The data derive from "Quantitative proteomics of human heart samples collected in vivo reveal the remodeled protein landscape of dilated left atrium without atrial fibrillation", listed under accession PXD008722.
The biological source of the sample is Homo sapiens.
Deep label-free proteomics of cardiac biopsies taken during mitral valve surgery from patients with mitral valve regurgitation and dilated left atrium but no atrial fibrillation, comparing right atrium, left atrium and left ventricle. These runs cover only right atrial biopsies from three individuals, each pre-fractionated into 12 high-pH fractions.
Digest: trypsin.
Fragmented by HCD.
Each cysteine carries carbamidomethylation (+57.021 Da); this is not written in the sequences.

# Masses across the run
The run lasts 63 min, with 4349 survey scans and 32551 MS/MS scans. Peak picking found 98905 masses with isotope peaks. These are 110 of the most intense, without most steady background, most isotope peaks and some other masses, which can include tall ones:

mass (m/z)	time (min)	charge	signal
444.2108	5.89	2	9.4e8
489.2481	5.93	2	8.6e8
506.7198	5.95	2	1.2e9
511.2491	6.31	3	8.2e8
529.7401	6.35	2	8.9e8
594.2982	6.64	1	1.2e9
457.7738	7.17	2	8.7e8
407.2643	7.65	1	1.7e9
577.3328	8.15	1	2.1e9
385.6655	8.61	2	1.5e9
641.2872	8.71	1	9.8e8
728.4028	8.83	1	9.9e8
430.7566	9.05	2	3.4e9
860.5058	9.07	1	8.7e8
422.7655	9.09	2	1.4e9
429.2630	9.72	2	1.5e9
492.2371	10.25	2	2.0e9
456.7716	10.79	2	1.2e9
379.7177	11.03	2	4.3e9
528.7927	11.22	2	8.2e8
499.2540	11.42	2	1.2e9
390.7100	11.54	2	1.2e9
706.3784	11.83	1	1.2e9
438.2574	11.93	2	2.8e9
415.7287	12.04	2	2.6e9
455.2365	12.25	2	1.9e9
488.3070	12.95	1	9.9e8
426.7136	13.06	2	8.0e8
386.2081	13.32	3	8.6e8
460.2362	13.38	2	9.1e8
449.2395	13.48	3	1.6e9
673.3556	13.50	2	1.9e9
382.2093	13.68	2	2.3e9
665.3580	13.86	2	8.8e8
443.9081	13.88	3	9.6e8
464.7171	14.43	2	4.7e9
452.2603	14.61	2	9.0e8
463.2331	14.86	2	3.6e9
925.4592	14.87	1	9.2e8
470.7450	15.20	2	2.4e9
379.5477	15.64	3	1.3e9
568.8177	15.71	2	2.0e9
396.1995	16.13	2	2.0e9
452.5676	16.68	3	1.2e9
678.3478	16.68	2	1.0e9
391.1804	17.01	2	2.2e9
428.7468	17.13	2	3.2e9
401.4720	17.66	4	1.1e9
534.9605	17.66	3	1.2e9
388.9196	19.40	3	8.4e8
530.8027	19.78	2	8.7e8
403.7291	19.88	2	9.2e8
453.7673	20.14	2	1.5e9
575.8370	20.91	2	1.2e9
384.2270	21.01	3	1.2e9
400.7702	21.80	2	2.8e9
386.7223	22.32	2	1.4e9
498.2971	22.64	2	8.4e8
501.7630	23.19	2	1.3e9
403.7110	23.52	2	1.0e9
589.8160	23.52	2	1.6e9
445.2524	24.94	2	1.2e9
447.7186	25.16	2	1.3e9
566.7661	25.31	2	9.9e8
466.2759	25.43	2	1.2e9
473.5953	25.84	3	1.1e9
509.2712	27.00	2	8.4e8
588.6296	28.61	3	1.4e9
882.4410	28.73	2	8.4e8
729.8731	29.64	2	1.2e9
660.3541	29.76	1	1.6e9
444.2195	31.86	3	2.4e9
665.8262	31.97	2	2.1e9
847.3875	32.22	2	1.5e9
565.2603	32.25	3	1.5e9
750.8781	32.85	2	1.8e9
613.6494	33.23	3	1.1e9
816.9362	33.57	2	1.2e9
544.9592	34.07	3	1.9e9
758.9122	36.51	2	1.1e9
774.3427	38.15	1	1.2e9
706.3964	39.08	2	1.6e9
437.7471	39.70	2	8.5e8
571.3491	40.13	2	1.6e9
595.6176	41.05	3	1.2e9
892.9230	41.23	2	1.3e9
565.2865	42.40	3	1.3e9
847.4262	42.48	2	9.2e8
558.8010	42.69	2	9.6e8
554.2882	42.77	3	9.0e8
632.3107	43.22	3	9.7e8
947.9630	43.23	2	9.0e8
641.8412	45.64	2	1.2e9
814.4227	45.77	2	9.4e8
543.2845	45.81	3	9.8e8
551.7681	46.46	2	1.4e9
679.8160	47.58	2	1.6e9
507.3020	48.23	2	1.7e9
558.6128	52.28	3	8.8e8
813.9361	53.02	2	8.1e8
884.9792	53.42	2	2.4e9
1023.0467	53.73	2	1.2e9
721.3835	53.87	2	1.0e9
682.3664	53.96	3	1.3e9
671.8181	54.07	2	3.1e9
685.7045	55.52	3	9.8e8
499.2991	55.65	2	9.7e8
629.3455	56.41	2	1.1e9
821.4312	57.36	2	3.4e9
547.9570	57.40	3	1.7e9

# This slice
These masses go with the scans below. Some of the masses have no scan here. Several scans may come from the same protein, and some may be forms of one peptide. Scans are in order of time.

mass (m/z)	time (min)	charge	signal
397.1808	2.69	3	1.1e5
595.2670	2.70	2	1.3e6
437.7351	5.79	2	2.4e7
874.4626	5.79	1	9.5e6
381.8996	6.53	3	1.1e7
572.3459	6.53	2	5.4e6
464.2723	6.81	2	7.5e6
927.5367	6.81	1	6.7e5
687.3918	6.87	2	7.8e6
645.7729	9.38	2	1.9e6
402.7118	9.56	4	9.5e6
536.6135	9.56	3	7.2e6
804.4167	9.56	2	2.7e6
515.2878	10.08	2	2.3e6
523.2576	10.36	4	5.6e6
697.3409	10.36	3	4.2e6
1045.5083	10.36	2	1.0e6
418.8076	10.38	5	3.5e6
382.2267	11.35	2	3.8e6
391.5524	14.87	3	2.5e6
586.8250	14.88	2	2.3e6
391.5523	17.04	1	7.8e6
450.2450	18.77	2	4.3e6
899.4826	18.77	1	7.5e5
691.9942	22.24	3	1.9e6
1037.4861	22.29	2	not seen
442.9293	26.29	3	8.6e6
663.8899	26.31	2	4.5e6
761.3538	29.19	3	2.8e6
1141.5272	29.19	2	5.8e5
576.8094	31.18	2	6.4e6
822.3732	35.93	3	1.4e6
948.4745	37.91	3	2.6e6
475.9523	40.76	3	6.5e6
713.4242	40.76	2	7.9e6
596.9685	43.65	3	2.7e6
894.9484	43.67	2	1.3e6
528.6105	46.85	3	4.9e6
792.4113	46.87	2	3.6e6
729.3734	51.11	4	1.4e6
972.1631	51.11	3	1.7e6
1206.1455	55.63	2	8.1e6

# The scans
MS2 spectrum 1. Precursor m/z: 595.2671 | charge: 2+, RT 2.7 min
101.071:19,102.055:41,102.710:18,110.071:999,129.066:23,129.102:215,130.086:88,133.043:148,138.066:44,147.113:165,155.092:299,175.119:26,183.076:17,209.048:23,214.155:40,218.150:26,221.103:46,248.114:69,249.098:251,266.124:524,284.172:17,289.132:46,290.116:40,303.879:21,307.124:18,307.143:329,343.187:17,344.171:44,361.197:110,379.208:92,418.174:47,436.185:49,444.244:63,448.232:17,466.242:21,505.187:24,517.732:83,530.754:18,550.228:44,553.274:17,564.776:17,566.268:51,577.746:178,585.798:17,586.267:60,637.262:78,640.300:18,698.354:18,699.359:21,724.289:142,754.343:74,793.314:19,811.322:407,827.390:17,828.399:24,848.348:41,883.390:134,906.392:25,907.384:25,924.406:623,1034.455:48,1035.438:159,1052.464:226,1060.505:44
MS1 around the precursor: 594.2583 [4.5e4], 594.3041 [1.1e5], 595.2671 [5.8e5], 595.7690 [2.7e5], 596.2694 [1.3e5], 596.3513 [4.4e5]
Interpreted peaks: Q immonium = 101.07, E immonium = 102.06, H immonium = 110.07, y1-H2O = 129.10, y1-NH3 = 130.09, C(cam) immonium = 133.04, y1 = 147.11, b2-H2O = 248.11, b2-NH3 = 249.10, b2 = 266.12, y2-H2O = 289.13, y2-NH3 = 290.12, y2 = 307.14, b3-H2O = 361.20, b3 = 379.21, y3-H2O = 418.17, y3 = 436.19, b4-H2O = 448.23, b4 = 466.24, y9-H2O 2+ = 517.73, y4 = 550.23, b5 = 553.27, y5 = 637.26, b6 = 640.30, y6 = 724.29, b7 = 754.34, y7-H2O = 793.31, y7 = 811.32, b8 = 883.39, y8-H2O = 906.39, y8-NH3 = 907.38, y8 = 924.41, y9-H2O = 1034.46, y9-NH3 = 1035.44, y9 = 1052.46
Assignment: HQISSSNECK (very strong, 99%)
Source protein: Microtubule-actin cross-linking factor 1, isoforms 1/2/3/4/5 (MACF1, Q9UPN3)

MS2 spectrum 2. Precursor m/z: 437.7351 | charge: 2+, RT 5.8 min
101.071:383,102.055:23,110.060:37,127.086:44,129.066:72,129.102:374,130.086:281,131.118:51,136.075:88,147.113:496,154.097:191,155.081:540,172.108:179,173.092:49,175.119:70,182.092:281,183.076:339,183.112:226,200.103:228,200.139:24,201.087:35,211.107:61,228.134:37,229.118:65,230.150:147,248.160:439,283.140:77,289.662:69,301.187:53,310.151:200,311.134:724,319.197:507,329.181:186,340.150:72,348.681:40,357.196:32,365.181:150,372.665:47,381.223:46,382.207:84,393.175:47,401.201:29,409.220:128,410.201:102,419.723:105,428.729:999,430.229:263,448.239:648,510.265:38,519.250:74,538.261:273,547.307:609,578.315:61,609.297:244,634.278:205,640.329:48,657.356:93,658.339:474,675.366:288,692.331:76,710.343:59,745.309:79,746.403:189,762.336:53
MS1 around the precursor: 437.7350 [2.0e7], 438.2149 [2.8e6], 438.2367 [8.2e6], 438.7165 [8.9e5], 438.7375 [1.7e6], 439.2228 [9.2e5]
Interpreted peaks: a1 = 101.07, E immonium = 102.06, y1-H2O = 129.10, y1-NH3 = 130.09, y1 = 147.11, AT-H2O internal = 155.08, a2 = 172.11, AT internal = 173.09, b2-H2O = 182.09, b2-NH3 = 183.08, b2 = 200.10, QV-CO internal = 200.14, EA internal = 201.09, VE-H2O internal = 211.11, QV internal = 228.13, VE internal = 229.12, y2-H2O = 230.15, y2 = 248.16, y3-H2O = 301.19, b3-H2O = 310.15, b3-NH3 = 311.13, y3 = 319.20, y6-H2O 2+ = 329.18, VEAT internal = 401.20, b4-H2O = 409.22, b4-NH3 = 410.20, precursor-H2O 2+ = 428.73, y4-H2O = 430.23, y4 = 448.24, b5-H2O = 538.26, y5 = 547.31, b6-H2O = 609.30, y6-H2O = 657.36, y6-NH3 = 658.34, y6 = 675.37, b7-H2O = 710.34, y7 = 746.40
Assignment: QAQVEATK (very strong, 99%)
Source protein: Presequence protease, mitochondrial (PITRM1, Q5JRX3)

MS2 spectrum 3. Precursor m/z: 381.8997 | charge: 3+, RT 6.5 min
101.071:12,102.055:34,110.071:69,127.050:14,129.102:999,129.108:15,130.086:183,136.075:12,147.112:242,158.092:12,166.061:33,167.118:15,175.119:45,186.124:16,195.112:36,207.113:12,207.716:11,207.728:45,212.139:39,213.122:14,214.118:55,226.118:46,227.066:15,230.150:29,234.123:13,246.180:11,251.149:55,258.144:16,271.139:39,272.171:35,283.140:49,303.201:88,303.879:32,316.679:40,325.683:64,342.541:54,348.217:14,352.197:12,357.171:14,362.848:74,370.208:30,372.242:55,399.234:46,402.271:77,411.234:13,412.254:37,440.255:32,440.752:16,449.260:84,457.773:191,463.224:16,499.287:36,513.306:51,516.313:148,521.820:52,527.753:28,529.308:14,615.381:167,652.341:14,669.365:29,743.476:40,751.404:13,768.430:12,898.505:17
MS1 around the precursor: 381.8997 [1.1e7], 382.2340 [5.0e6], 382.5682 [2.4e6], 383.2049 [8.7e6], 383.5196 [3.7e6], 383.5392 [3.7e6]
Interpreted peaks: y1-H2O = 129.10, y1-NH3 = 130.09, y1 = 147.11, KG internal = 186.12, b2-H2O = 212.14, b2-NH3 = 213.12, VN internal = 214.12, b2 = 230.15, y2 = 246.18, NVG internal = 271.14, y3 = 303.20, y10 3+ = 348.22, VNVG internal = 370.21, y7 2+ = 372.24, GNKV internal = 399.23, y4 = 402.27, b9-H2O 2+ = 440.75, y9-NH3 2+ = 449.26, y9 2+ = 457.77, b10 2+ = 499.29, y10-NH3 2+ = 513.31, y5 = 516.31, y10 2+ = 521.82, b5 = 529.31, y6 = 615.38, y7 = 743.48, b9 = 898.51
Assignment: TKGNKVNVGVK (very strong, 99%)
Source protein: Calponin-1 (CNN1, P51911)

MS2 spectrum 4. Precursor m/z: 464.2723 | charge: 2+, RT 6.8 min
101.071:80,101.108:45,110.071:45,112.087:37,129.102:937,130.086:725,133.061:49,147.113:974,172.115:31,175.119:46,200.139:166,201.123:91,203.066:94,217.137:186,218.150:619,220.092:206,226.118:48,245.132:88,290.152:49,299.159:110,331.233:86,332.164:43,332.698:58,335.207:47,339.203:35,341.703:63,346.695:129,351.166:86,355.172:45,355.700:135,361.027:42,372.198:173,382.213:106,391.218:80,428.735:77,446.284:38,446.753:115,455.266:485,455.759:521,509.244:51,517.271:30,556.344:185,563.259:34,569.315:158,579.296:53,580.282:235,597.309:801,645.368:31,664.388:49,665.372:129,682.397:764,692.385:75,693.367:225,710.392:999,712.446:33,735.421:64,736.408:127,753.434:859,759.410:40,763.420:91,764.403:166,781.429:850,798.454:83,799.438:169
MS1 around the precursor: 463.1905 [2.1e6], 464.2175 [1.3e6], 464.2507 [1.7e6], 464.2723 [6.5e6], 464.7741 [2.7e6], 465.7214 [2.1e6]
Interpreted peaks: a1 = 101.07, K immonium = 101.11, R-NH3 immonium = 112.09, y1-H2O = 129.10, y1-NH3 = 130.09, y1 = 147.11, y2-H2O = 200.14, y2-NH3 = 201.12, y2 = 218.15, PGA internal = 226.12, b6-H2O 2+ = 290.15, b6 2+ = 299.16, y3 = 331.23, PGAL internal = 339.20, b7-H2O 2+ = 346.70, b3-NH3 = 355.17, b7 2+ = 355.70, b3 = 372.20, b8-H2O 2+ = 382.21, b8 2+ = 391.22, precursor-H2O 2+ = 455.27, precursor-NH3 2+ = 455.76, b5-NH3 = 509.24, y6 = 556.34, a6 = 569.32, b6-H2O = 579.30, b6-NH3 = 580.28, b6 = 597.31, a7 = 682.40, b7-H2O = 692.39, b7-NH3 = 693.37, b7 = 710.39, y7 = 712.45, a8 = 753.43, b8-H2O = 763.42, b8-NH3 = 764.40, b8 = 781.43
Assignment: QSRPGALAK (very strong, 99%)
Source protein: cGMP-inhibited 3',5'-cyclic phosphodiesterase 3A (PDE3A, Q14432)

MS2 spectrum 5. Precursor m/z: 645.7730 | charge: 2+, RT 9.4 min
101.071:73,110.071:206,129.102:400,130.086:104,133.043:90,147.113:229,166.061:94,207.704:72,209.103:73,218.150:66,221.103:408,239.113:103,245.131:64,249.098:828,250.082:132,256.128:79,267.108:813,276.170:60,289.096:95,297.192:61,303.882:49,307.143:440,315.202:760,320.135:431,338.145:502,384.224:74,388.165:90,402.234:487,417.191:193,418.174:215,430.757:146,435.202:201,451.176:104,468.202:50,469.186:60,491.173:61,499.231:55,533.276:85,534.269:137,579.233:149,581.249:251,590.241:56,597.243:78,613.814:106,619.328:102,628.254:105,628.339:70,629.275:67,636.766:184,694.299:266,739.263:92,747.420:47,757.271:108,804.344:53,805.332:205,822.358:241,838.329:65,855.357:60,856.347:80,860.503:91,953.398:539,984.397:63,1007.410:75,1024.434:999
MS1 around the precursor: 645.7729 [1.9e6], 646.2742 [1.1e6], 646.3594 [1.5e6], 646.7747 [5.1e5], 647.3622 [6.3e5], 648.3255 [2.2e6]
Interpreted peaks: Q immonium = 101.07, H immonium = 110.07, y1-H2O = 129.10, y1-NH3 = 130.09, C(cam) immonium = 133.04, y1 = 147.11, HA internal = 209.10, a2 = 239.11, b2-H2O = 249.10, b2-NH3 = 250.08, b2 = 267.11, QC internal = 289.10, y2 = 307.14, b3-H2O = 320.14, b3 = 338.15, QCV internal = 388.17, y3-H2O = 417.19, y3-NH3 = 418.17, y3 = 435.20, b4-H2O = 451.18, HAMQ internal = 468.20, b4 = 469.19, AMQC internal = 491.17, y4 = 534.27, b5-H2O = 579.23, y9 2+ = 581.25, b5 = 597.24, precursor-H2O 2+ = 636.77, y5 = 694.30, b6-H2O = 739.26, b6 = 757.27, y6-NH3 = 805.33, y6 = 822.36, b7-H2O = 838.33, b7 = 856.35, y7 = 953.40, b8 = 984.40, y8-NH3 = 1007.41, y8 = 1024.43
Assignment: Q(+0.98)HAMQCVQCK (very strong, 99%)
Source protein: Four and a half LIM domains protein 2 (FHL2, Q14192)

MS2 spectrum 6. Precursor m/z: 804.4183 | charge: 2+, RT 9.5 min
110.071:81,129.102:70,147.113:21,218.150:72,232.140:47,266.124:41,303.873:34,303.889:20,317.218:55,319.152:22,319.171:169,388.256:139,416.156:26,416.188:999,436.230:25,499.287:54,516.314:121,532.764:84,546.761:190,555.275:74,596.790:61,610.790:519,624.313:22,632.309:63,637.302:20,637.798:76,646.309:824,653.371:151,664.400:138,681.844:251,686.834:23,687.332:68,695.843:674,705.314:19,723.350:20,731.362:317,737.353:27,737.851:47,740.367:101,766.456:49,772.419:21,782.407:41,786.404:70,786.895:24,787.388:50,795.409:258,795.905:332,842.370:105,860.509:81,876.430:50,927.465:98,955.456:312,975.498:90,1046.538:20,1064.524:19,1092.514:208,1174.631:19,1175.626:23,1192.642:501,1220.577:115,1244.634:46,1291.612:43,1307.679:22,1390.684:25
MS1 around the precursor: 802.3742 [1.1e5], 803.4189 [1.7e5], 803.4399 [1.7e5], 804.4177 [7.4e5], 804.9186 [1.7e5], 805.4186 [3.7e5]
Interpreted peaks: H immonium = 110.07, y1-H2O = 129.10, y1 = 147.11, y2 = 218.15, HQ internal = 266.12, y3 = 317.22, y4 = 388.26, b4 = 416.19, HQAV internal = 436.23, y5-NH3 = 499.29, y5 = 516.31, b10 2+ = 546.76, b11 2+ = 610.79, b12-H2O 2+ = 637.30, b12-NH3 2+ = 637.80, b12 2+ = 646.31, y6 = 653.37, b13-H2O 2+ = 686.83, b13-NH3 2+ = 687.33, b13 2+ = 695.84, b7 = 705.31, b14 2+ = 731.36, y7 = 766.46, precursor-H2O 2+ = 795.41, precursor-NH3 2+ = 795.91, b8 = 842.37, a9 = 927.47, b9 = 955.46, a10 = 1064.52, b10 = 1092.51, y11-H2O = 1174.63, y11-H2O 13C = 1175.63, y11 = 1192.64, b11 = 1220.58, b12 = 1291.61, y12 = 1307.68, b13 = 1390.68
Assignment: RGSN(+0.98)TTSHLHQAVAK (very strong, 99%)
Source protein: Cytochrome b-c1 complex subunit 2, mitochondrial (UQCRC2, P22695)

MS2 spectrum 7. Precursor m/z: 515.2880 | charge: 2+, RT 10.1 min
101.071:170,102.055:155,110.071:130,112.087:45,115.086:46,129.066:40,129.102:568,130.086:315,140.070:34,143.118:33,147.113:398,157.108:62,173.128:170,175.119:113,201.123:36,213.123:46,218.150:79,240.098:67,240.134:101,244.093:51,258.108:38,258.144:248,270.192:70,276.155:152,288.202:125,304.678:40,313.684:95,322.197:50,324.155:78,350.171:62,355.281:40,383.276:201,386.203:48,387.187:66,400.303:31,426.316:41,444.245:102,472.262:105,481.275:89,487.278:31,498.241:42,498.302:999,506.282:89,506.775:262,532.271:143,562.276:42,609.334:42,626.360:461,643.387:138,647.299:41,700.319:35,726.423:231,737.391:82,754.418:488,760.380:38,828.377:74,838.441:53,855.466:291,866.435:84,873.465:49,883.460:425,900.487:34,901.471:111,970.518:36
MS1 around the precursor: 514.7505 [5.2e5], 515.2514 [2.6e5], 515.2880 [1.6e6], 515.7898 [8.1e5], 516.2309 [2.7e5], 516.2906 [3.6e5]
Interpreted peaks: Q immonium = 101.07, E immonium = 102.06, R-NH3 immonium = 112.09, y1-H2O = 129.10, y1-NH3 = 130.09, y1 = 147.11, QE-H2O internal = 240.10, DQ internal = 244.09, QE internal = 258.11, y2-H2O = 258.14, b2 = 270.19, y2 = 276.16, b5-H2O 2+ = 304.68, b5 2+ = 313.68, y5 2+ = 324.16, a3 = 355.28, b3 = 383.28, y3-H2O = 386.20, y3-NH3 = 387.19, b4-NH3 = 481.28, b4 = 498.30, precursor-H2O 2+ = 506.28, precursor-NH3 2+ = 506.78, y4 = 532.27, b5-NH3 = 609.33, b5 = 626.36, y5 = 647.30, a6 = 726.42, b6-NH3 = 737.39, b6 = 754.42, y6 = 760.38, a7 = 855.47, b7-NH3 = 866.44, y7 = 873.47, b7 = 883.46
Assignment: RLLDQQEK (very strong, 99%)
Source protein: Solute carrier family 38 member 10 (SLC38A10, Q9HBR0)

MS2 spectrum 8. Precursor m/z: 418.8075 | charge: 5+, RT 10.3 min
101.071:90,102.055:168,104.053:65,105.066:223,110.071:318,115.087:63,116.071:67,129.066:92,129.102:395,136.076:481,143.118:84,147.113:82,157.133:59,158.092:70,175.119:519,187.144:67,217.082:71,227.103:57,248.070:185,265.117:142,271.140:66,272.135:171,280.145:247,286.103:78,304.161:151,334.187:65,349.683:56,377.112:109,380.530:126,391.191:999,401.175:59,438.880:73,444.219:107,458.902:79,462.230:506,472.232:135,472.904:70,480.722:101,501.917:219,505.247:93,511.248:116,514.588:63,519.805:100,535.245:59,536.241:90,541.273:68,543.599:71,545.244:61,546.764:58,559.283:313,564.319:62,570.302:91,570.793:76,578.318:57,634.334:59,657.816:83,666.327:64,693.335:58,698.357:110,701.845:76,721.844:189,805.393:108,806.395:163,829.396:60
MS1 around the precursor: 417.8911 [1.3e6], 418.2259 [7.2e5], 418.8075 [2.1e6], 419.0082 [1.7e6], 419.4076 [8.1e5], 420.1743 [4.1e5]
Interpreted peaks: AG-CO internal = 101.07, E immonium = 102.06, AG internal = 129.07, Y immonium = 136.08, y1-NH3 = 158.09, y1 = 175.12, SE internal = 217.08, EP internal = 227.10, b2 = 248.07, y5-H2O 2+ = 271.14, y5 2+ = 280.15, y2 = 304.16, b3 = 377.11, y3 = 391.19, y4-H2O = 444.22, y4 = 462.23, b8-H2O 2+ = 480.72, b14 3+ = 511.25, y5-H2O = 541.27, b15 3+ = 543.60, y5 = 559.28, b12-NH3 2+ = 657.82, b12 2+ = 666.33, b13-NH3 2+ = 693.34, b13 2+ = 701.85
Assignment: SCEYKGRPPKAGAEPASER (very strong, 99%)
Source protein: Isoform LMW of Kininogen-1 (KNG1, P01042-2) (or a close relative)

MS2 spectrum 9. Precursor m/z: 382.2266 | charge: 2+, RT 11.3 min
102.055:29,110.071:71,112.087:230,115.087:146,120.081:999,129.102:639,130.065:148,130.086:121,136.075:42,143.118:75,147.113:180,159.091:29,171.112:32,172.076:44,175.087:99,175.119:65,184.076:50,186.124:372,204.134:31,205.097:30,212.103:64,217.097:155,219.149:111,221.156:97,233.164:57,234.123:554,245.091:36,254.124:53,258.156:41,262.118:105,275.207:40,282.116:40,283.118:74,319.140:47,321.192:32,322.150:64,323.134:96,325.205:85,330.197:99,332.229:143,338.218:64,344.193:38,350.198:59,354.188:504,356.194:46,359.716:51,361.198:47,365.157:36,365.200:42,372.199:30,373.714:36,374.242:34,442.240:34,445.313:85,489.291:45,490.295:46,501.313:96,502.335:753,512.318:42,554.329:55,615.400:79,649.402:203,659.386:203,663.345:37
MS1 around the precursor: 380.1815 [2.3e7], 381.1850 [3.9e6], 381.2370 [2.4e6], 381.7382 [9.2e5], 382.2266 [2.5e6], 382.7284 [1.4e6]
Interpreted peaks: F immonium = 120.08, y1-H2O = 129.10, y1-NH3 = 130.09, GL-CO internal = 143.12, y1 = 147.11, GL internal = 171.11, GK internal = 186.12, FG internal = 205.10, a2 = 234.12, b2-NH3 = 245.09, b2 = 262.12, y2 = 275.21, b3 = 319.14, y6 2+ = 325.21, y3 = 332.23, precursor-NH3 2+ = 373.71, y4 = 445.31, y5 = 502.34, y6 = 649.40
Assignment: NFGLGKK (very strong, 99%)
Source protein: Cytochrome P450 2J2 (CYP2J2, P51589)

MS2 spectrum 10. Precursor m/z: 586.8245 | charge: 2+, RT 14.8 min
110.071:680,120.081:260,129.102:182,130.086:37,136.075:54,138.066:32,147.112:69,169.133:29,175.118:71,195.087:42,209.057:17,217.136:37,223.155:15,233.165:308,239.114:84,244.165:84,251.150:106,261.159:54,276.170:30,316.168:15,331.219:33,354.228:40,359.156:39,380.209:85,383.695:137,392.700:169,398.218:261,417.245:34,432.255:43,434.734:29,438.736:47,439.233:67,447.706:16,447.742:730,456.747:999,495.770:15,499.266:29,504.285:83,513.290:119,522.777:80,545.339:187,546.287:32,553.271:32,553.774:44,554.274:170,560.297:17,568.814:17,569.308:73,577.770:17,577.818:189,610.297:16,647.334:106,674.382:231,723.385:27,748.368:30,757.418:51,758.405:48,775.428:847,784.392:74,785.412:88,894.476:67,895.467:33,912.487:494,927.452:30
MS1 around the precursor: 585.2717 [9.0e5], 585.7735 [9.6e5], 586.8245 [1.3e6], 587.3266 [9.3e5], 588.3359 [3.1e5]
Interpreted peaks: H immonium = 110.07, F immonium = 120.08, y1-H2O = 129.10, y1-NH3 = 130.09, y1 = 147.11, LH-CO internal = 223.16, a2 = 233.17, HT internal = 239.11, LH internal = 251.15, b2 = 261.16, b3-H2O = 380.21, b3 = 398.22, y3 = 432.26, y7-H2O 2+ = 447.74, y7 2+ = 456.75, b4 = 499.27, y8-H2O 2+ = 504.29, y8 2+ = 513.29, y4 = 545.34, precursor-H2O 2+ = 577.82, b5-H2O = 610.30, y5 = 674.38, b6-H2O = 723.39, y6-H2O = 757.42, y6-NH3 = 758.41, y6 = 775.43, y7-H2O = 894.48, y7-NH3 = 895.47, y7 = 912.49
Assignment: FLHTEIREK (very strong, 99%)
Source protein: Presequence protease, mitochondrial (PITRM1, Q5JRX3)

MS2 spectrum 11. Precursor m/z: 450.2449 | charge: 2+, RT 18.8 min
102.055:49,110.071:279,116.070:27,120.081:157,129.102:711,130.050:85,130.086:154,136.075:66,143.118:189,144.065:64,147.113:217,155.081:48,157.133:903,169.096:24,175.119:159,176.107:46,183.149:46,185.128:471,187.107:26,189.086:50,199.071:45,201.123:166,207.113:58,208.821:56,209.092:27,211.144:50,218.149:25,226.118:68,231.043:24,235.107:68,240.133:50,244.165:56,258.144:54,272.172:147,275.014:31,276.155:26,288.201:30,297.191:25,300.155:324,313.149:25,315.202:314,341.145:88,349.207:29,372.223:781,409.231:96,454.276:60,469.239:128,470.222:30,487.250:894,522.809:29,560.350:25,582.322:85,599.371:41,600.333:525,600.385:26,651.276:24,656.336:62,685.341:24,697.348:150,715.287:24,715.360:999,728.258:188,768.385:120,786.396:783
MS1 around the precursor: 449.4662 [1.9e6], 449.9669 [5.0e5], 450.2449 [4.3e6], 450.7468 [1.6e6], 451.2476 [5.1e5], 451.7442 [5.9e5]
Interpreted peaks: y1-H2O = 129.10, y1-NH3 = 130.09, y1 = 147.11, GP internal = 155.08, a2 = 157.13, PA internal = 169.10, b2 = 185.13, y2-NH3 = 201.12, y2 = 218.15, GPA internal = 226.12, y3-H2O = 297.19, b3 = 300.16, y3 = 315.20, N(+0.98)GPA internal = 341.15, y4 = 372.22, y5-NH3 = 470.22, y5 = 487.25, y6 = 600.33, y7-H2O = 697.35, y7 = 715.36, y8-H2O = 768.39, y8 = 786.40
Assignment: LADIN(+0.98)GPAK (very strong, 99%)
Source protein: cGMP-inhibited 3',5'-cyclic phosphodiesterase 3A (PDE3A, Q14432) (or a close relative)

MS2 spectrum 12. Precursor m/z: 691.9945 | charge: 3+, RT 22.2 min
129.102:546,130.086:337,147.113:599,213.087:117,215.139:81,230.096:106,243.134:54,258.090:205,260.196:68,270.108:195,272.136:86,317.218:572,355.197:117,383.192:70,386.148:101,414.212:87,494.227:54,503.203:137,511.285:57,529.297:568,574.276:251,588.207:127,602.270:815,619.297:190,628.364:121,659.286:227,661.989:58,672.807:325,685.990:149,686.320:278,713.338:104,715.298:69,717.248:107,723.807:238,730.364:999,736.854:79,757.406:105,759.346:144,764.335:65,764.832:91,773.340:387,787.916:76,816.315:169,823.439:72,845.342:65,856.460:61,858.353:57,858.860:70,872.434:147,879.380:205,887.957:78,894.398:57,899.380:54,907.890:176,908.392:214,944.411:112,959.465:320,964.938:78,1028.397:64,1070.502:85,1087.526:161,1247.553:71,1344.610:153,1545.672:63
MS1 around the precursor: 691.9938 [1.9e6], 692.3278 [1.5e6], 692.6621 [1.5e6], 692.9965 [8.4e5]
Interpreted peaks: y1-H2O = 129.10, y1-NH3 = 130.09, y1 = 147.11, PD internal = 213.09, PC-CO internal = 230.10, PC internal = 258.09, y2 = 260.20, PDG internal = 270.11, b2 = 272.14, y3 = 317.22, PDGI internal = 383.19, PCQ internal = 386.15, b7 2+ = 414.21, b8 2+ = 494.23, b4 = 503.20, y5-H2O = 511.29, y5 = 529.30, a5 = 574.28, PCQSD internal = 588.21, b5 = 602.27, y6 = 628.36, b11 2+ = 659.29, y12 2+ = 672.81, precursor-H2O 3+ = 685.99, precursor-NH3 3+ = 686.32, b6-NH3 = 713.34, b12-NH3 2+ = 715.30, PCQSDE internal = 717.25, b12 2+ = 723.81, b6 = 730.36, y13 2+ = 736.85, y7 = 757.41, b13-H2O 2+ = 764.34, b13-NH3 2+ = 764.83, b13 2+ = 773.34, y8 = 872.43, b15 2+ = 879.38, b16-NH3 2+ = 899.38, b16 2+ = 907.89, b16 2+ 13C = 908.39, y9 = 959.47, y10-NH3 = 1070.50, y10 = 1087.53, y11 = 1247.55, y12 = 1344.61, b13 = 1545.67
Assignment: RDCAVKPCQSDEVPDGIK (very strong, 99%)
Source protein: ERO1-like protein alpha (ERO1A, Q96HE7)

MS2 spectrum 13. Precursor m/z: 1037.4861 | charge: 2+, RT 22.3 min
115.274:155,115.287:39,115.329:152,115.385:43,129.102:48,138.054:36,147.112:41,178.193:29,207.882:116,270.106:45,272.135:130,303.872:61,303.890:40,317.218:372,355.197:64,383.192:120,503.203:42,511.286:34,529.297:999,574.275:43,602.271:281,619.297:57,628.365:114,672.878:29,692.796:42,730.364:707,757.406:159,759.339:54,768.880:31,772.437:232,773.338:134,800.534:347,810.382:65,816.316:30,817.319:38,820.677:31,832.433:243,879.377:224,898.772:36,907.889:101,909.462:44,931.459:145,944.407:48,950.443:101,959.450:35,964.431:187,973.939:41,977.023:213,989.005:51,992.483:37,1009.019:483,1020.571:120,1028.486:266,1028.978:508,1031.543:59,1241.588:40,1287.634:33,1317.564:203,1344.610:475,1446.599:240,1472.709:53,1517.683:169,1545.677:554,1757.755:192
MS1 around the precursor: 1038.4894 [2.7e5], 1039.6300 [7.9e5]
Same neutral mass as scan 12, at another charge and at about the same time. Recurring here: scan 12's b15 2+, b16 2+, y1, y3, y5, y6, y7 and y12.
Interpreted peaks: y1-H2O = 129.10, y1 = 147.11, PDG internal = 270.11, b2 = 272.14, y3 = 317.22, PDGI internal = 383.19, b4 = 503.20, y5-H2O = 511.29, y5 = 529.30, a5 = 574.28, b5 = 602.27, y6 = 628.37, b6 = 730.36, y7 = 757.41, b13 2+ = 773.34, b7-NH3 = 810.38, b15 2+ = 879.38, b16 2+ = 907.89, b17 2+ = 964.43, precursor-H2O 2+ = 1028.49, precursor-NH3 2+ = 1028.98, b11 = 1317.56, y12 = 1344.61, b12 = 1446.60, y13 = 1472.71, a13 = 1517.68, b13 = 1545.68, b15 = 1757.76
Assignment: RDCAVKPCQSDEVPDGIK (very strong, 99%)
Source protein: ERO1-like protein alpha (ERO1A, Q96HE7)

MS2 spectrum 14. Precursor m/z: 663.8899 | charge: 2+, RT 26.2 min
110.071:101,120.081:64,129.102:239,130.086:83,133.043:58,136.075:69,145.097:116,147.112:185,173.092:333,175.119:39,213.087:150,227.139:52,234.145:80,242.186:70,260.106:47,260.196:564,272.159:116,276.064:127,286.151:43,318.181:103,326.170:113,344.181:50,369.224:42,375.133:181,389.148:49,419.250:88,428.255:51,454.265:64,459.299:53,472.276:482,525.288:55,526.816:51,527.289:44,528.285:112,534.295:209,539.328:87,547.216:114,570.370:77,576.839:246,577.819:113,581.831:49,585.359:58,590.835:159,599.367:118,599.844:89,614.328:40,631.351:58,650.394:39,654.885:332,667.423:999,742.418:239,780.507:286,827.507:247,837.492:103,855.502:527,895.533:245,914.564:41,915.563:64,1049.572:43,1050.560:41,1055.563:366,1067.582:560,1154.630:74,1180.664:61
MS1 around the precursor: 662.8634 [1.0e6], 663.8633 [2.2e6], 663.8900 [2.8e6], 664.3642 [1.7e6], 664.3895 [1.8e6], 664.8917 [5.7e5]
Interpreted peaks: y1-H2O = 129.10, y1-NH3 = 130.09, y1 = 147.11, PD internal = 213.09, y2-H2O = 242.19, y2 = 260.20, b2 = 286.15, LPD internal = 326.17, b8-H2O 2+ = 419.25, b8 2+ = 428.26, y4-H2O = 454.27, y4 = 472.28, b10-H2O 2+ = 525.29, b5 = 527.29, b10 2+ = 534.30, b11-H2O 2+ = 581.83, y5 = 585.36, b11 2+ = 590.84, y11 2+ = 599.37, b6 = 614.33, precursor-H2O 2+ = 654.89, b7 = 742.42, a8 = 827.51, b8-H2O = 837.49, b8 = 855.50, b10-H2O = 1049.57, b10-NH3 = 1050.56, b10 = 1067.58, b11 = 1180.66
Assignment: ERAGLSKLPDLK (very strong, 99%)
Source protein: Mitochondrial import receptor subunit TOM20 homolog (TOMM20, Q15388)
Probably co-isolated: TAVCDIPPRGLK, 2+, precursor 663.86. Ions: b2 = 173.09, b3 = 272.16, b5 = 547.22, y5 = 570.37, y6 = 667.42, y7 = 780.51, y8 = 895.53, y9 = 1055.56, y10 = 1154.63

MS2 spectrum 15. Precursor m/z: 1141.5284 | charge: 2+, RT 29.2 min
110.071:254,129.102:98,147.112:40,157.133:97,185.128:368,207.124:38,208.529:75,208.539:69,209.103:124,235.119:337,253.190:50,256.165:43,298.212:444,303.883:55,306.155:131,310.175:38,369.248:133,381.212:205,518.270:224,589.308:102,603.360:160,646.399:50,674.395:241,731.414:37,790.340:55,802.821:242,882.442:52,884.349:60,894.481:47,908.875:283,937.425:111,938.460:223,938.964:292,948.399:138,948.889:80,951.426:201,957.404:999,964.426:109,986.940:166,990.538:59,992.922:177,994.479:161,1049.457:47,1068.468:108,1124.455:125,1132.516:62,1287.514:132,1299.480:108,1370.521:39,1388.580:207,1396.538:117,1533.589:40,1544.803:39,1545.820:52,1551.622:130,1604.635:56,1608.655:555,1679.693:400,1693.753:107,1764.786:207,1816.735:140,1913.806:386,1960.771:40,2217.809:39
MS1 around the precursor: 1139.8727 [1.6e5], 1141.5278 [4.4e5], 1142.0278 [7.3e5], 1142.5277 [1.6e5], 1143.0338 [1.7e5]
Interpreted peaks: H immonium = 110.07, y1-H2O = 129.10, y1 = 147.11, a2 = 157.13, b2 = 185.13, PH-CO internal = 207.12, HA internal = 209.10, PH internal = 235.12, b3 = 298.21, APH internal = 306.16, y2 = 310.18, b4 = 369.25, y3 = 381.21, y4 = 518.27, y5 = 589.31, b6 = 603.36, a7 = 646.40, b7 = 674.40, b8 = 731.41, b9 = 894.48, y16 2+ = 908.88, y17-H2O 2+ = 948.40, y17-NH3 2+ = 948.89, b18 2+ = 951.43, y17 2+ = 957.40, y9 = 964.43, b19 2+ = 986.94, y18 2+ = 992.92, y19 2+ = 1049.46, b20 2+ = 1068.47, y10 = 1124.46, precursor-H2O 2+ = 1132.52, y11 = 1287.51, y12 = 1388.58, y13 = 1551.62, y14 = 1608.66, y15 = 1679.69, b16 = 1693.75, b17 = 1764.79, y16 = 1816.74, y17 = 1913.81
Assignment: AIIAPHAGYTYCGSCAAHAYK (very strong, 99%)
Source protein: Protein MEMO1 (MEMO1, Q9Y316)

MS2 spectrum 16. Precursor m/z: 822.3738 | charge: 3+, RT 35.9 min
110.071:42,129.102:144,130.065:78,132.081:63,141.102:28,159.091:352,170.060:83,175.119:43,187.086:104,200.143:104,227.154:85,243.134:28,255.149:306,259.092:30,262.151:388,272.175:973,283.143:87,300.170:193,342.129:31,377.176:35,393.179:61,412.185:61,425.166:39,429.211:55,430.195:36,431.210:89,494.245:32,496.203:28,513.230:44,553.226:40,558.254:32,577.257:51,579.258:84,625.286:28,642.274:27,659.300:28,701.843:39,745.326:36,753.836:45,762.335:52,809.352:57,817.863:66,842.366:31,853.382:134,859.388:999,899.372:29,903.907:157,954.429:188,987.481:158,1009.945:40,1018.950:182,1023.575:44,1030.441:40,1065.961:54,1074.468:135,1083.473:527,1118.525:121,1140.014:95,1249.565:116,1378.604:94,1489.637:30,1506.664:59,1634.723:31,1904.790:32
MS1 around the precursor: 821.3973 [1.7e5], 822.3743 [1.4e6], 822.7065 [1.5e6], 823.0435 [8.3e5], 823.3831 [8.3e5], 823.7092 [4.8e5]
Interpreted peaks: W immonium = 159.09, y1 = 175.12, IE internal = 243.13, EE internal = 259.09, y2 = 262.15, a2 = 272.18, b2 = 300.17, y3 = 377.18, b3 = 429.21, y8 2+ = 430.20, y9 2+ = 494.25, b4 = 558.25, y5 = 577.26, y11 2+ = 625.29, b5 = 659.30, y13-NH3 2+ = 745.33, y13 2+ = 753.84, y7 = 762.34, y14-NH3 2+ = 809.35, y14 2+ = 817.86, y8-NH3 = 842.37, y15 2+ = 853.38, y8 = 859.39, y16 2+ = 903.91, y17 2+ = 954.43, y9 = 987.48, y18-H2O 2+ = 1009.95, y18 2+ = 1018.95, y19-H2O 2+ = 1074.47, y19 2+ = 1083.47, y10 = 1118.53, y20 2+ = 1140.01, y11 = 1249.57, y12 = 1378.60, y13-NH3 = 1489.64, y13 = 1506.66, y14 = 1634.72
Assignment: WIEETTAQQEMMKPGQAEDSR (very strong, 99%)
Source protein: Microtubule-actin cross-linking factor 1, isoforms 1/2/3/4/5 (MACF1, Q9UPN3)

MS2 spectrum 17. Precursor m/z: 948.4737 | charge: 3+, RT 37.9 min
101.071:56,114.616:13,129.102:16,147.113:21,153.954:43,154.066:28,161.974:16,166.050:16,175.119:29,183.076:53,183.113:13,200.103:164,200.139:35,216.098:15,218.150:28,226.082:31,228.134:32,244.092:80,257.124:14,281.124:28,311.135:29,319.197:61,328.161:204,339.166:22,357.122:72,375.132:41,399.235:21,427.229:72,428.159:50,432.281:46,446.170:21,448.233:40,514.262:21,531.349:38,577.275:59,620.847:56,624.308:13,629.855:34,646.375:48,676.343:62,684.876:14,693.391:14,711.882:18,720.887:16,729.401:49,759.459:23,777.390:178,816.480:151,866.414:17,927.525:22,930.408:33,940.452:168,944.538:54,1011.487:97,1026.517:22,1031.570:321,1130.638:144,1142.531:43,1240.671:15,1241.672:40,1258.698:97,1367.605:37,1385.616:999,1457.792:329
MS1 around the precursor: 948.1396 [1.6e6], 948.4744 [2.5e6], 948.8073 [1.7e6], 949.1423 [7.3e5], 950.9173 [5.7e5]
Interpreted peaks: y1 = 175.12, y3 = 448.23, y4 = 577.28, y5 = 676.34, y6 = 777.39, y7 = 940.45, y8 = 1011.49
Assignment: GIEAVGGKLSVTATREN(+0.98)M(+15.99)AYTVECLR with an M+1 precursor (strong, 85%)
Source protein: Cytochrome b-c1 complex subunit 2, mitochondrial (UQCRC2, P22695)

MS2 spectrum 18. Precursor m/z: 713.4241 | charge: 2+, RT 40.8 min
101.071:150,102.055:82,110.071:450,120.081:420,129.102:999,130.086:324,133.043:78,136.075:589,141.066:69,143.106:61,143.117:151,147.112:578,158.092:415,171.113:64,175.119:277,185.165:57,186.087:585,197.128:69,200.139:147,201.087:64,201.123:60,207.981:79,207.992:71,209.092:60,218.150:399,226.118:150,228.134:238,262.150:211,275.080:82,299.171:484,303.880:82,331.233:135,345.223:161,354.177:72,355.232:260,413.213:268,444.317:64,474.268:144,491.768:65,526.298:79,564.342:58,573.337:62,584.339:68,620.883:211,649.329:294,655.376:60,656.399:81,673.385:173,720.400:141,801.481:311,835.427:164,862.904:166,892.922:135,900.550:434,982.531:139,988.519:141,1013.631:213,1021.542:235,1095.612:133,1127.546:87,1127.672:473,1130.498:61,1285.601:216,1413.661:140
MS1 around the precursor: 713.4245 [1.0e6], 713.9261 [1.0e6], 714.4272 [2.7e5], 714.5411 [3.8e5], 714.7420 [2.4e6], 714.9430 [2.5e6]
Interpreted peaks: y1-H2O = 129.10, y1-NH3 = 130.09, y1 = 147.11, a2 = 158.09, b2 = 186.09, y2-H2O = 200.14, y2-NH3 = 201.12, y2 = 218.15, LN internal = 228.13, b3 = 299.17, y3 = 331.23, b4 = 413.21, y4 = 444.32, b9 2+ = 491.77, b5 = 526.30, y10 2+ = 564.34, y11 2+ = 620.88, y6-H2O = 655.38, y12 2+ = 656.40, y6 = 673.39, y7 = 801.48, y8 = 900.55, b9 = 982.53, y9 = 1013.63, b10 = 1095.61, y10 = 1127.67
Assignment: NALNIVKNDLIAK (very strong, 99%)
Source protein: C-Jun-amino-terminal kinase-interacting protein 4 (SPAG9, O60271)

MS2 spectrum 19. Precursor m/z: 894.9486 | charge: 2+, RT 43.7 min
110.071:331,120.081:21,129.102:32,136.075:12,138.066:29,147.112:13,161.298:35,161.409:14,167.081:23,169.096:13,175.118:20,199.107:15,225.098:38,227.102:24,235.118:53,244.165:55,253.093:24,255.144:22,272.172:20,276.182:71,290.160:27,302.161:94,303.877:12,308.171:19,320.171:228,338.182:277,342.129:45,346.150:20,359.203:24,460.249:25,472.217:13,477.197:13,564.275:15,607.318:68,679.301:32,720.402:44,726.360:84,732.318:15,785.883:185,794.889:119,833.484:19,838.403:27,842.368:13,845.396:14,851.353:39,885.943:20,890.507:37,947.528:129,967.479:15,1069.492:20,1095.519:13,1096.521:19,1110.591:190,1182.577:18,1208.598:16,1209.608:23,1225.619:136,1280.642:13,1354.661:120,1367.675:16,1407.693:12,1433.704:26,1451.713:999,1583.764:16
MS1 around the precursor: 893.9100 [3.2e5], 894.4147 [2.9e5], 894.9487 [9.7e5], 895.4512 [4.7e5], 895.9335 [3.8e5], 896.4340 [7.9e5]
Interpreted peaks: H immonium = 110.07, F immonium = 120.08, Y immonium = 136.08, y1 = 175.12, PE-CO internal = 199.11, SH internal = 225.10, PE internal = 227.10, HP internal = 235.12, y2-NH3 = 255.14, y2 = 272.17, b3-H2O = 320.17, b3 = 338.18, PED internal = 342.13, y3 = 359.20, y4 = 460.25, b5 = 564.28, y5 = 607.32, b6 = 679.30, y6 = 720.40, y13 2+ = 726.36, y14-H2O 2+ = 785.88, y14 2+ = 794.89, y7 = 833.48, y15 2+ = 838.40, b7 = 842.37, precursor-H2O 2+ = 885.94, y8 = 890.51, y9 = 947.53, b10 = 1069.49, y10 = 1110.59, b11 = 1182.58, y11-NH3 = 1208.60, y11-NH3 13C = 1209.61, y11 = 1225.62, y12 = 1354.66, y13-H2O = 1433.70, y13 = 1451.71
Assignment: LSHPEDYGGLIFTSPR (very strong, 99%)
Source protein: Uroporphyrinogen-III synthase (Mgu, P10746)

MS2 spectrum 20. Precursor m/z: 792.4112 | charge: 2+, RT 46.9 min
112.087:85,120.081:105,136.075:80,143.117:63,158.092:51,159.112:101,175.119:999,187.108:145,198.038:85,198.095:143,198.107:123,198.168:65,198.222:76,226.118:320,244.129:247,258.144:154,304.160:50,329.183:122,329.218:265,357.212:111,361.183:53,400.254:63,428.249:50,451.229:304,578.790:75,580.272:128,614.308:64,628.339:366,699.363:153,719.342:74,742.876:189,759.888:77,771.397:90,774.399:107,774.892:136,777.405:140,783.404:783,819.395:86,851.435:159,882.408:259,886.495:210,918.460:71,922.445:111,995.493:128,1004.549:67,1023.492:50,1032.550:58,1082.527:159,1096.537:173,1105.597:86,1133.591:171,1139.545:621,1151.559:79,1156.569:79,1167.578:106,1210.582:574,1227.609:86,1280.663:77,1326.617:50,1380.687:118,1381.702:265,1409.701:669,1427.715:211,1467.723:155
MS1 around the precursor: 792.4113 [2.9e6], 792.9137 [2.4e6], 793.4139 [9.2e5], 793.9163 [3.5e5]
Interpreted peaks: R-NH3 immonium = 112.09, F immonium = 120.08, Y immonium = 136.08, y1-NH3 = 158.09, a2 = 159.11, y1 = 175.12, b2 = 187.11, b3-H2O = 226.12, b3 = 244.13, SGL internal = 258.14, y2 = 304.16, SGLA internal = 329.18, a4 = 329.22, b4 = 357.21, a5 = 400.25, b5 = 428.25, y3 = 451.23, y9 2+ = 578.79, y4 = 580.27, y10 2+ = 614.31, y12 2+ = 699.36, y5-NH3 = 719.34, y13 2+ = 742.88, precursor-H2O 2+ = 783.40, y6-NH3 = 882.41, y7-NH3 = 995.49, b10 = 1004.55, y8-NH3 = 1082.53, a11 = 1105.60, b11 = 1133.59, y9-NH3 = 1139.55, y9 = 1156.57, y10-NH3 = 1210.58, y10 = 1227.61, b12 = 1280.66, y12-NH3 = 1380.69, a13 = 1381.70, b13 = 1409.70, y13-NH3 = 1467.72
Assignment: VSGLAGSIYREFER (very strong, 99%)
Source protein: C-Jun-amino-terminal kinase-interacting protein 4 (SPAG9, O60271) (or a close relative)

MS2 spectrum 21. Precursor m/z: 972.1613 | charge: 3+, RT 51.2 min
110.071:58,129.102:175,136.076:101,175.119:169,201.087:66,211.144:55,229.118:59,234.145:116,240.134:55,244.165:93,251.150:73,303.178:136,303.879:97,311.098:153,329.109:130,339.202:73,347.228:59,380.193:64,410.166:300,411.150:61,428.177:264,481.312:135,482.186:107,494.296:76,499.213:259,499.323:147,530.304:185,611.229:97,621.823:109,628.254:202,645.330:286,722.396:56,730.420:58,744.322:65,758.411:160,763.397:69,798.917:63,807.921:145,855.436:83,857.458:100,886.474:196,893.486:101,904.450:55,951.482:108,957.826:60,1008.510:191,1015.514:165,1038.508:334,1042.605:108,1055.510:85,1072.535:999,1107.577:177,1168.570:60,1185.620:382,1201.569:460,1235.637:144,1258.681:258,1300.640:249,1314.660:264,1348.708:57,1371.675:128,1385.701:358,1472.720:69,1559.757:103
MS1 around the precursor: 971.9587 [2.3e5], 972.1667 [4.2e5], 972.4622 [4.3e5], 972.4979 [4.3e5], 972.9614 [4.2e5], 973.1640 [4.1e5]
Interpreted peaks: y1-H2O = 129.10, Y immonium = 136.08, y2 = 234.15, b2-H2O = 240.13, PLQ internal = 339.20, y3 = 347.23, b4-H2O = 481.31, y4 = 494.30, b4 = 499.32, b10 2+ = 621.82, PLQM(+15.99)EE internal = 744.32, b13-H2O 2+ = 763.40, b14-H2O 2+ = 798.92, b14 2+ = 807.92, b15 2+ = 857.46, y8 = 951.48, y9 = 1038.51, y10 = 1201.57, y11 = 1300.64, y12 = 1371.68, y13 = 1472.72, y14 = 1559.76
Assignment: KEKIPLQM(+15.99)EELSTAVYSNDDLFISK (very strong, 99%)
Source protein: Reticulon-4 (RTN4, Q9NQC3)

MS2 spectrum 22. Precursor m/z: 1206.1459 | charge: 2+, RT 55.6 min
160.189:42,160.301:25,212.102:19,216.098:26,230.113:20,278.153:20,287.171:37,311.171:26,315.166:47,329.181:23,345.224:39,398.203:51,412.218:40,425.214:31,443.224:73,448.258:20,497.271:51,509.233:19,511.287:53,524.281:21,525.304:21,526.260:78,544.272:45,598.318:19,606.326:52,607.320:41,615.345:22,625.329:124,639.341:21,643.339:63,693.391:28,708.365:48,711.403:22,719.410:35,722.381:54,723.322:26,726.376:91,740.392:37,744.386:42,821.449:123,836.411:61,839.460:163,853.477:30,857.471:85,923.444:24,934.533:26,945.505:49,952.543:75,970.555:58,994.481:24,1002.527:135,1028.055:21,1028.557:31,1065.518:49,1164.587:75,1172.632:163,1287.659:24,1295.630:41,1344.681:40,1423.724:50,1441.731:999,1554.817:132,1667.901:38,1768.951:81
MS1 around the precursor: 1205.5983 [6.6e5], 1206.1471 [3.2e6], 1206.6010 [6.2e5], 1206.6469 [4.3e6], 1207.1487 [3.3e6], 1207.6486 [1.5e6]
Interpreted peaks: no assignments
Assignment: no peptide assigned

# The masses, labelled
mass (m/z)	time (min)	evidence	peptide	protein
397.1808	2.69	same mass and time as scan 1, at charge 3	HQISSSNECK	MACF1
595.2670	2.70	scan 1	HQISSSNECK	MACF1
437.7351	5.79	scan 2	QAQVEATK	PITRM1
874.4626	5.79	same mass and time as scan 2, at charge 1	QAQVEATK	PITRM1
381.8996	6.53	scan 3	TKGNKVNVGVK	CNN1
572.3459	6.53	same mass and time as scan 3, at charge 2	TKGNKVNVGVK	CNN1
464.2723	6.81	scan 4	QSRPGALAK	PDE3A
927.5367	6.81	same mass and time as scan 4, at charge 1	QSRPGALAK	PDE3A
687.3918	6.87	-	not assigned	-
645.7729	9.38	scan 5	Q(+0.98)HAMQCVQCK	FHL2
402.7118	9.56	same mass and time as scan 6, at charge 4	RGSN(+0.98)TTSHLHQAVAK	UQCRC2
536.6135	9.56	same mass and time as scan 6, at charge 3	RGSN(+0.98)TTSHLHQAVAK	UQCRC2
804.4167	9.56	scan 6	RGSN(+0.98)TTSHLHQAVAK	UQCRC2
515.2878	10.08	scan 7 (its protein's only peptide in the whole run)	RLLDQQEK	SLC38A10 (rests on one peptide)
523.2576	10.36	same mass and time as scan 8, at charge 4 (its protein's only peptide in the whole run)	SCEYKGRPPKAGAEPASER	KNG1 (or a close relative) (rests on one peptide)
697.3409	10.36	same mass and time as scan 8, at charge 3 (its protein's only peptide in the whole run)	SCEYKGRPPKAGAEPASER	KNG1 (or a close relative) (rests on one peptide)
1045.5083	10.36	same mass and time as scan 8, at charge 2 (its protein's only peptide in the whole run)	SCEYKGRPPKAGAEPASER	KNG1 (or a close relative) (rests on one peptide)
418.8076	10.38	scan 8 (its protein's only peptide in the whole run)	SCEYKGRPPKAGAEPASER	KNG1 (or a close relative) (rests on one peptide)
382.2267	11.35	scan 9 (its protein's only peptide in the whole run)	NFGLGKK	CYP2J2 (rests on one peptide)
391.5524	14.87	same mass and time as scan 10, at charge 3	FLHTEIREK	PITRM1
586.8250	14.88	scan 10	FLHTEIREK	PITRM1
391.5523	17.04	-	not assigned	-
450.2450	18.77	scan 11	LADIN(+0.98)GPAK	PDE3A (or a close relative)
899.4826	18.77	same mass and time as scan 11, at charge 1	LADIN(+0.98)GPAK	PDE3A (or a close relative)
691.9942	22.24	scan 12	RDCAVKPCQSDEVPDGIK	ERO1A
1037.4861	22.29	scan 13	RDCAVKPCQSDEVPDGIK	ERO1A
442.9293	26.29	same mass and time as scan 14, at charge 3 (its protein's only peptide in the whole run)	ERAGLSKLPDLK	TOMM20 (rests on one peptide)
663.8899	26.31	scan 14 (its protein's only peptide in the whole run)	ERAGLSKLPDLK	TOMM20 (rests on one peptide)
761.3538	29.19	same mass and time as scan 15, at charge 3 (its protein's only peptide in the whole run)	AIIAPHAGYTYCGSCAAHAYK	MEMO1 (rests on one peptide)
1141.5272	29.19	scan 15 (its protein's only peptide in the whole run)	AIIAPHAGYTYCGSCAAHAYK	MEMO1 (rests on one peptide)
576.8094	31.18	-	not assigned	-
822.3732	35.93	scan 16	WIEETTAQQEMMKPGQAEDSR	MACF1
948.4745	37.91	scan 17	GIEAVGGKLSVTATREN(+0.98)M(+15.99)AYTVECLR with an M+1 precursor	UQCRC2
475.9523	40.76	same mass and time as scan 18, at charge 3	NALNIVKNDLIAK	SPAG9
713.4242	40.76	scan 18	NALNIVKNDLIAK	SPAG9
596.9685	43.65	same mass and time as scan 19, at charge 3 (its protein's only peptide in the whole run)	LSHPEDYGGLIFTSPR	Mgu (rests on one peptide)
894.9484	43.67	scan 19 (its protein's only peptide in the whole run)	LSHPEDYGGLIFTSPR	Mgu (rests on one peptide)
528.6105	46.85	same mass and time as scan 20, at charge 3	VSGLAGSIYREFER	SPAG9 (or a close relative)
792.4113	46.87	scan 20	VSGLAGSIYREFER	SPAG9 (or a close relative)
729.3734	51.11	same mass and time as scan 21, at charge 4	KEKIPLQM(+15.99)EELSTAVYSNDDLFISK	RTN4
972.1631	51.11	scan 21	KEKIPLQM(+15.99)EELSTAVYSNDDLFISK	RTN4
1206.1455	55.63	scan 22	not assigned	-

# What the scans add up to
- Scans 1 and 16: 2 peptides of Microtubule-actin cross-linking factor 1, isoforms 1/2/3/4/5 (MACF1, Q9UPN3). These scans cover residues 1290-1310 and 3165-3174 of its 7388 residues.
- Scans 2 and 10: 2 peptides of Presequence protease, mitochondrial (PITRM1, Q5JRX3). These scans cover residues 514-521 and 894-902 of its 1037 residues.
- Scans 4 and 11: 2 peptides of cGMP-inhibited 3',5'-cyclic phosphodiesterase 3A (PDE3A, Q14432). These scans cover residues 510-518 and 948-956 of its 1141 residues. 1 of the peptides could also come from a close relative.
- Scans 6 and 17: 2 peptides of Cytochrome b-c1 complex subunit 2, mitochondrial (UQCRC2, P22695). These scans cover residues 102-127 and 301-315 of its 453 residues.
- Scans 18 and 20: 2 peptides of C-Jun-amino-terminal kinase-interacting protein 4 (SPAG9, O60271). These scans cover residues 24-37 and 425-437 of its 1321 residues. 1 of the peptides could also come from a close relative.